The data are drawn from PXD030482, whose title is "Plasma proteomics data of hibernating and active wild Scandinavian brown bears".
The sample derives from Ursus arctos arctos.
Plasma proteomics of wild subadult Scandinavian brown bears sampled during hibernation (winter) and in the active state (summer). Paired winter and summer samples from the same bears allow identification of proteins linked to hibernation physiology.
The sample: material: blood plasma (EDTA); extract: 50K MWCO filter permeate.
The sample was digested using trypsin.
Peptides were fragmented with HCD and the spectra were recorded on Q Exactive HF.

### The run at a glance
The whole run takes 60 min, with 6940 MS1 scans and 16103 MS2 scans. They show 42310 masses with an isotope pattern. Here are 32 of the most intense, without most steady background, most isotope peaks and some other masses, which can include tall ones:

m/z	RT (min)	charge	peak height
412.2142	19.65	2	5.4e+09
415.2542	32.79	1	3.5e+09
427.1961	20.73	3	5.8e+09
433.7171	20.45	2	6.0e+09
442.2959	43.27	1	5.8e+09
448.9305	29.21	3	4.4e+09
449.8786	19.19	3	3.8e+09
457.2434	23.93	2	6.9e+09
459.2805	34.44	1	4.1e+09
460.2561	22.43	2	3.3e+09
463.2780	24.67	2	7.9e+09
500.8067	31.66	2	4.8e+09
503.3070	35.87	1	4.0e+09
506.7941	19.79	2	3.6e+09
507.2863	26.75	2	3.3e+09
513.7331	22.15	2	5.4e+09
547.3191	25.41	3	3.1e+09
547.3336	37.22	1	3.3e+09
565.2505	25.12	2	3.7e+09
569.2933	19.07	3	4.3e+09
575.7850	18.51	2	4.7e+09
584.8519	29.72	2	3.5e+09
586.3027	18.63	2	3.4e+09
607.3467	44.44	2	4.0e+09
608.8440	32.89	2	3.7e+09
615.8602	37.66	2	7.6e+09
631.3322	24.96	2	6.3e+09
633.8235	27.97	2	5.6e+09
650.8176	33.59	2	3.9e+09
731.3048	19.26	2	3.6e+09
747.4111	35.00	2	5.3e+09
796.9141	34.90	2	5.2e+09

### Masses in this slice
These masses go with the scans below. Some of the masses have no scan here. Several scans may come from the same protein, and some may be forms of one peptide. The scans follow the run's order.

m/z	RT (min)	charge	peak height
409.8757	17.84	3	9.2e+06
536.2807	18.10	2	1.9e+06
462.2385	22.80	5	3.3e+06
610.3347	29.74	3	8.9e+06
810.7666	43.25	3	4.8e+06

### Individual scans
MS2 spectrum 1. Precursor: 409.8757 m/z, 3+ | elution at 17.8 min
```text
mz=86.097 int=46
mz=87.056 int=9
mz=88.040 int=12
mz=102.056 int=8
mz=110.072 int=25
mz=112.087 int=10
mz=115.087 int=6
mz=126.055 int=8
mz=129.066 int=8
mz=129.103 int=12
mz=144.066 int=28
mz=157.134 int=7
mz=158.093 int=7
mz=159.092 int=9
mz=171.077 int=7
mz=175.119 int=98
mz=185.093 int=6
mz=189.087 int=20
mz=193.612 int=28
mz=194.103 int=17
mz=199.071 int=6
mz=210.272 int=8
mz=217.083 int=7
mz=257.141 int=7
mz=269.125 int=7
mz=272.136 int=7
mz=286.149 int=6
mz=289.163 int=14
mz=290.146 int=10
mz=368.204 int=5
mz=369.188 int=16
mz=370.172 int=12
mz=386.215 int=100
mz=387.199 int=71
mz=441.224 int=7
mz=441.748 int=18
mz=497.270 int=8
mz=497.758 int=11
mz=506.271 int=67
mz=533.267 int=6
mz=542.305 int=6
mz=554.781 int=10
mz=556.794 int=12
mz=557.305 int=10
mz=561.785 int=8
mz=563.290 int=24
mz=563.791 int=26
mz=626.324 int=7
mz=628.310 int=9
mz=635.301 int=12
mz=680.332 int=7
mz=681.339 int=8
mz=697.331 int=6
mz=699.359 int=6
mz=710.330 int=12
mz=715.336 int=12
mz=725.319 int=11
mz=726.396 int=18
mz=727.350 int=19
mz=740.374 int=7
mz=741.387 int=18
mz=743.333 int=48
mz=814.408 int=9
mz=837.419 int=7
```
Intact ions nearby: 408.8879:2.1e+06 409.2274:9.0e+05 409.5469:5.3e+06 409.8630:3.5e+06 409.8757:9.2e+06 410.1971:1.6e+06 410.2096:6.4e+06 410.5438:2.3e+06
Possible peptides:
  DTERPSGVPNR: 75%
  another sequence or form: 25%
Matched peaks: y(1)+ (175.12), y(2)+ (289.16), y(3)+ (386.22), y(3)++ (193.61), y(5)+ (542.31), y(7)+ (726.40), y(8)++ (441.75), y(9)++ (506.27), y(10)++ (556.79), b(2)+ (217.08), b(7)+ (743.33), y(1)-NH3+ (158.09), y(2)-NH3+ (272.14), y(3)-H2O+ (368.20), y(3)-NH3+ (369.19), y(9)-H2O++ (497.27), y(9)-NH3++ (497.76), b(2)-H2O+ (199.07), b(7)-H2O+ (725.32), a(1)+ (88.04), a(2)+ (189.09), a(7)+ (715.34), internal-PS (185.09), internal-ER (286.15), internal-TER (387.20), imm. N (87.06), imm. E (102.06), imm. R-NH3 (112.09)

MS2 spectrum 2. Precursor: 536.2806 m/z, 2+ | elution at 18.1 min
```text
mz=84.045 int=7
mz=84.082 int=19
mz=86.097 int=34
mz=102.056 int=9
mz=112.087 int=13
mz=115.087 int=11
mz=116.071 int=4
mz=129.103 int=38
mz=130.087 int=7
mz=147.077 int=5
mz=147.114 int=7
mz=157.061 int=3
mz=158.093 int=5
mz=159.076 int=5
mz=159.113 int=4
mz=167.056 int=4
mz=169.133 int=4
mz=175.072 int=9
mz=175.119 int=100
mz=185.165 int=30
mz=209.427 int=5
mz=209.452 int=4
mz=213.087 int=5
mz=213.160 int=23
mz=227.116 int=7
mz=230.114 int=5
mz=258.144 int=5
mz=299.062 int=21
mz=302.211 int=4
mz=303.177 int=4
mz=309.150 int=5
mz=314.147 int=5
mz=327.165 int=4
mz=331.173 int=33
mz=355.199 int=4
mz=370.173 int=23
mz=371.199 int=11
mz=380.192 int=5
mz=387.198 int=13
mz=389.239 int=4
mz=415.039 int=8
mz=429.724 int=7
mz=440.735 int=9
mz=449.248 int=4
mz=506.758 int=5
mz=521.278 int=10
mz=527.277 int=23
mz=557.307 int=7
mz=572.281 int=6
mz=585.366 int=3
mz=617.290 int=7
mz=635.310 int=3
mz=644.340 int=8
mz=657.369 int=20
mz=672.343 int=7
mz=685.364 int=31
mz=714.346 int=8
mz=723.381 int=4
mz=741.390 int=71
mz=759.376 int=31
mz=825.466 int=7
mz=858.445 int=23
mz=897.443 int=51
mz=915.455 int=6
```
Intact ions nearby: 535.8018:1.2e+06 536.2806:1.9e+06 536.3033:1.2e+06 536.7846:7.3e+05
Possible peptides:
  SSRPSGIPDR: 99%
Matched peaks: y(1)+ (175.12), y(3)+ (387.20), y(5)+ (557.31), y(6)+ (644.34), y(7)+ (741.39), y(7)++ (371.20), y(8)++ (449.25), b(2)+ (175.07), b(3)+ (331.17), b(6)+ (572.28), b(7)+ (685.36), b(9)+ (897.44), y(1)-NH3+ (158.09), y(3)-NH3+ (370.17), y(7)-H2O+ (723.38), y(8)-NH3++ (440.74), b(2)-H2O+ (157.06), b(3)-NH3+ (314.15), a(2)+ (147.08), a(3)+ (303.18), a(7)+ (657.37), precursor-H2O++ (527.28), internal-PD (213.09), internal-SGI (258.14), internal-PSGI (355.20), imm. L/I (86.10), imm. R-NH3 (112.09)

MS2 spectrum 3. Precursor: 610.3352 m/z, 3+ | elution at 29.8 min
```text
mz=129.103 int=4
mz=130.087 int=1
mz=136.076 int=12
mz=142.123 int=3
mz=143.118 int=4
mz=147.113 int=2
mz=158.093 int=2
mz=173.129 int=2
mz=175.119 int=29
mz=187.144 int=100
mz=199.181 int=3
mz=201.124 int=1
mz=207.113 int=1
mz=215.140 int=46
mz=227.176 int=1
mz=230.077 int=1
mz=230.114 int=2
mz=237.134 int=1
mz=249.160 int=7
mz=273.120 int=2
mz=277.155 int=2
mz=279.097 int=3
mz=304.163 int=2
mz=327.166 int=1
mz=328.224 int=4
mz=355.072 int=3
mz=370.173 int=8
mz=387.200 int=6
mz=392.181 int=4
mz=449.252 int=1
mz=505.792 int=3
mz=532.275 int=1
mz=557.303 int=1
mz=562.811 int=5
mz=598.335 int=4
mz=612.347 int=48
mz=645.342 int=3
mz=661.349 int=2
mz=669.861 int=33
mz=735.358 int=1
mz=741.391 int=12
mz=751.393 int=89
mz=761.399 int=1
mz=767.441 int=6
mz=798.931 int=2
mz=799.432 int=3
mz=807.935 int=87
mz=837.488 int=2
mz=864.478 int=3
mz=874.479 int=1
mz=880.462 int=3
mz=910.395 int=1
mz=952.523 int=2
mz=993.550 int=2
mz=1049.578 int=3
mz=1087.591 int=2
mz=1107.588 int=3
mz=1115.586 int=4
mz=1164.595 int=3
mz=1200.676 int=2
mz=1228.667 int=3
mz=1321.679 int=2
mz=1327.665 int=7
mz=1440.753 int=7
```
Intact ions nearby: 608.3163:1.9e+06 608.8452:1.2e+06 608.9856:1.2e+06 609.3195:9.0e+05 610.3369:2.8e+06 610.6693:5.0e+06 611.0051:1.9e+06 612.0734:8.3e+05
Possible peptides:
  TLIYDVNLRPSGIPDR: 75%
  another sequence or form: 25%
Matched peaks: y(1)+ (175.12), y(3)+ (387.20), y(5)+ (557.30), y(7)+ (741.39), y(8)++ (449.25), y(9)++ (505.79), y(10)++ (562.81), y(11)++ (612.35), y(12)++ (669.86), y(13)++ (751.39), y(14)++ (807.94), y(15)++ (864.48), b(2)+ (215.14), b(3)+ (328.22), y(1)-NH3+ (158.09), y(2)-NH3+ (273.12), y(3)-NH3+ (370.17), y(8)-NH3+ (880.46), y(9)-NH3+ (993.55), y(10)-NH3+ (1107.59), y(12)-NH3+ (1321.68), y(12)-NH3++ (661.35), y(14)-H2O++ (798.93), a(2)+ (187.14), internal-LI-CO (199.18), internal-LI (227.18), internal-IY-CO (249.16), internal-IY (277.16), internal-YD (279.10), internal-IYD (392.18), imm. Y (136.08), y(14)-H2O++ iso1 (799.43)

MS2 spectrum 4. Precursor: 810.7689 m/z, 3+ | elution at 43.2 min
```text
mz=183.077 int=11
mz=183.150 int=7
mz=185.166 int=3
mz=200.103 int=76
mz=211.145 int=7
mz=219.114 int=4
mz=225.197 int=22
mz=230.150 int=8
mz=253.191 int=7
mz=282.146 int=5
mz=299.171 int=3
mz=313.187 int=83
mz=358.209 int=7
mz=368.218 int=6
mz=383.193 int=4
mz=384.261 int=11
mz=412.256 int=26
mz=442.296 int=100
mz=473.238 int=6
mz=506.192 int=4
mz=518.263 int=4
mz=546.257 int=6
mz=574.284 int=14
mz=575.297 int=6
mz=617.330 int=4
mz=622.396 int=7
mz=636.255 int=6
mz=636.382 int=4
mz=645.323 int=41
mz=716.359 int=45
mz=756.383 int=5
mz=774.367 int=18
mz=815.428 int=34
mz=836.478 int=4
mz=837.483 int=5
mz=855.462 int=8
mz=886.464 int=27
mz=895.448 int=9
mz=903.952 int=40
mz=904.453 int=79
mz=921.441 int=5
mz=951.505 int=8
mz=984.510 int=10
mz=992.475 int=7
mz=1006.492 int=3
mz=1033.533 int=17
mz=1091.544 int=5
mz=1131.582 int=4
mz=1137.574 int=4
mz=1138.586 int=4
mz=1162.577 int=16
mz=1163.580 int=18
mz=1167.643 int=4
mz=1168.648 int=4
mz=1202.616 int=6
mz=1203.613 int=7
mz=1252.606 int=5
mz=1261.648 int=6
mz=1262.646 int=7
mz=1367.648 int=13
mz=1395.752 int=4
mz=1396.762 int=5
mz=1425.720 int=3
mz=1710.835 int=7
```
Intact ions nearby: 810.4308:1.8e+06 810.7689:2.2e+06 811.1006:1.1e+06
Possible peptides:
  QSRLSEDGLHREGKPINLSHR selected as M+1: 35%
  another sequence or form: 65%
Matched peaks: y(7)+ (836.48), b(11)-H2O+ (1261.65), b(11)-NH3+ (1262.65), y(7)+ iso1 (837.48)

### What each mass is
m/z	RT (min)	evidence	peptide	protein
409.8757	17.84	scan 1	DTERPSGVPNR (uncertain)	-
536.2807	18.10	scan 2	SSRPSGIPDR	Ig-like domain-containing protein (A0A452RJI3)
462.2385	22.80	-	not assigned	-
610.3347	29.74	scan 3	TLIYDVNLRPSGIPDR (uncertain)	-
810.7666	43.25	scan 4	QSRLSEDGLHREGKPINLSHR selected as M+1 (only a guess)	-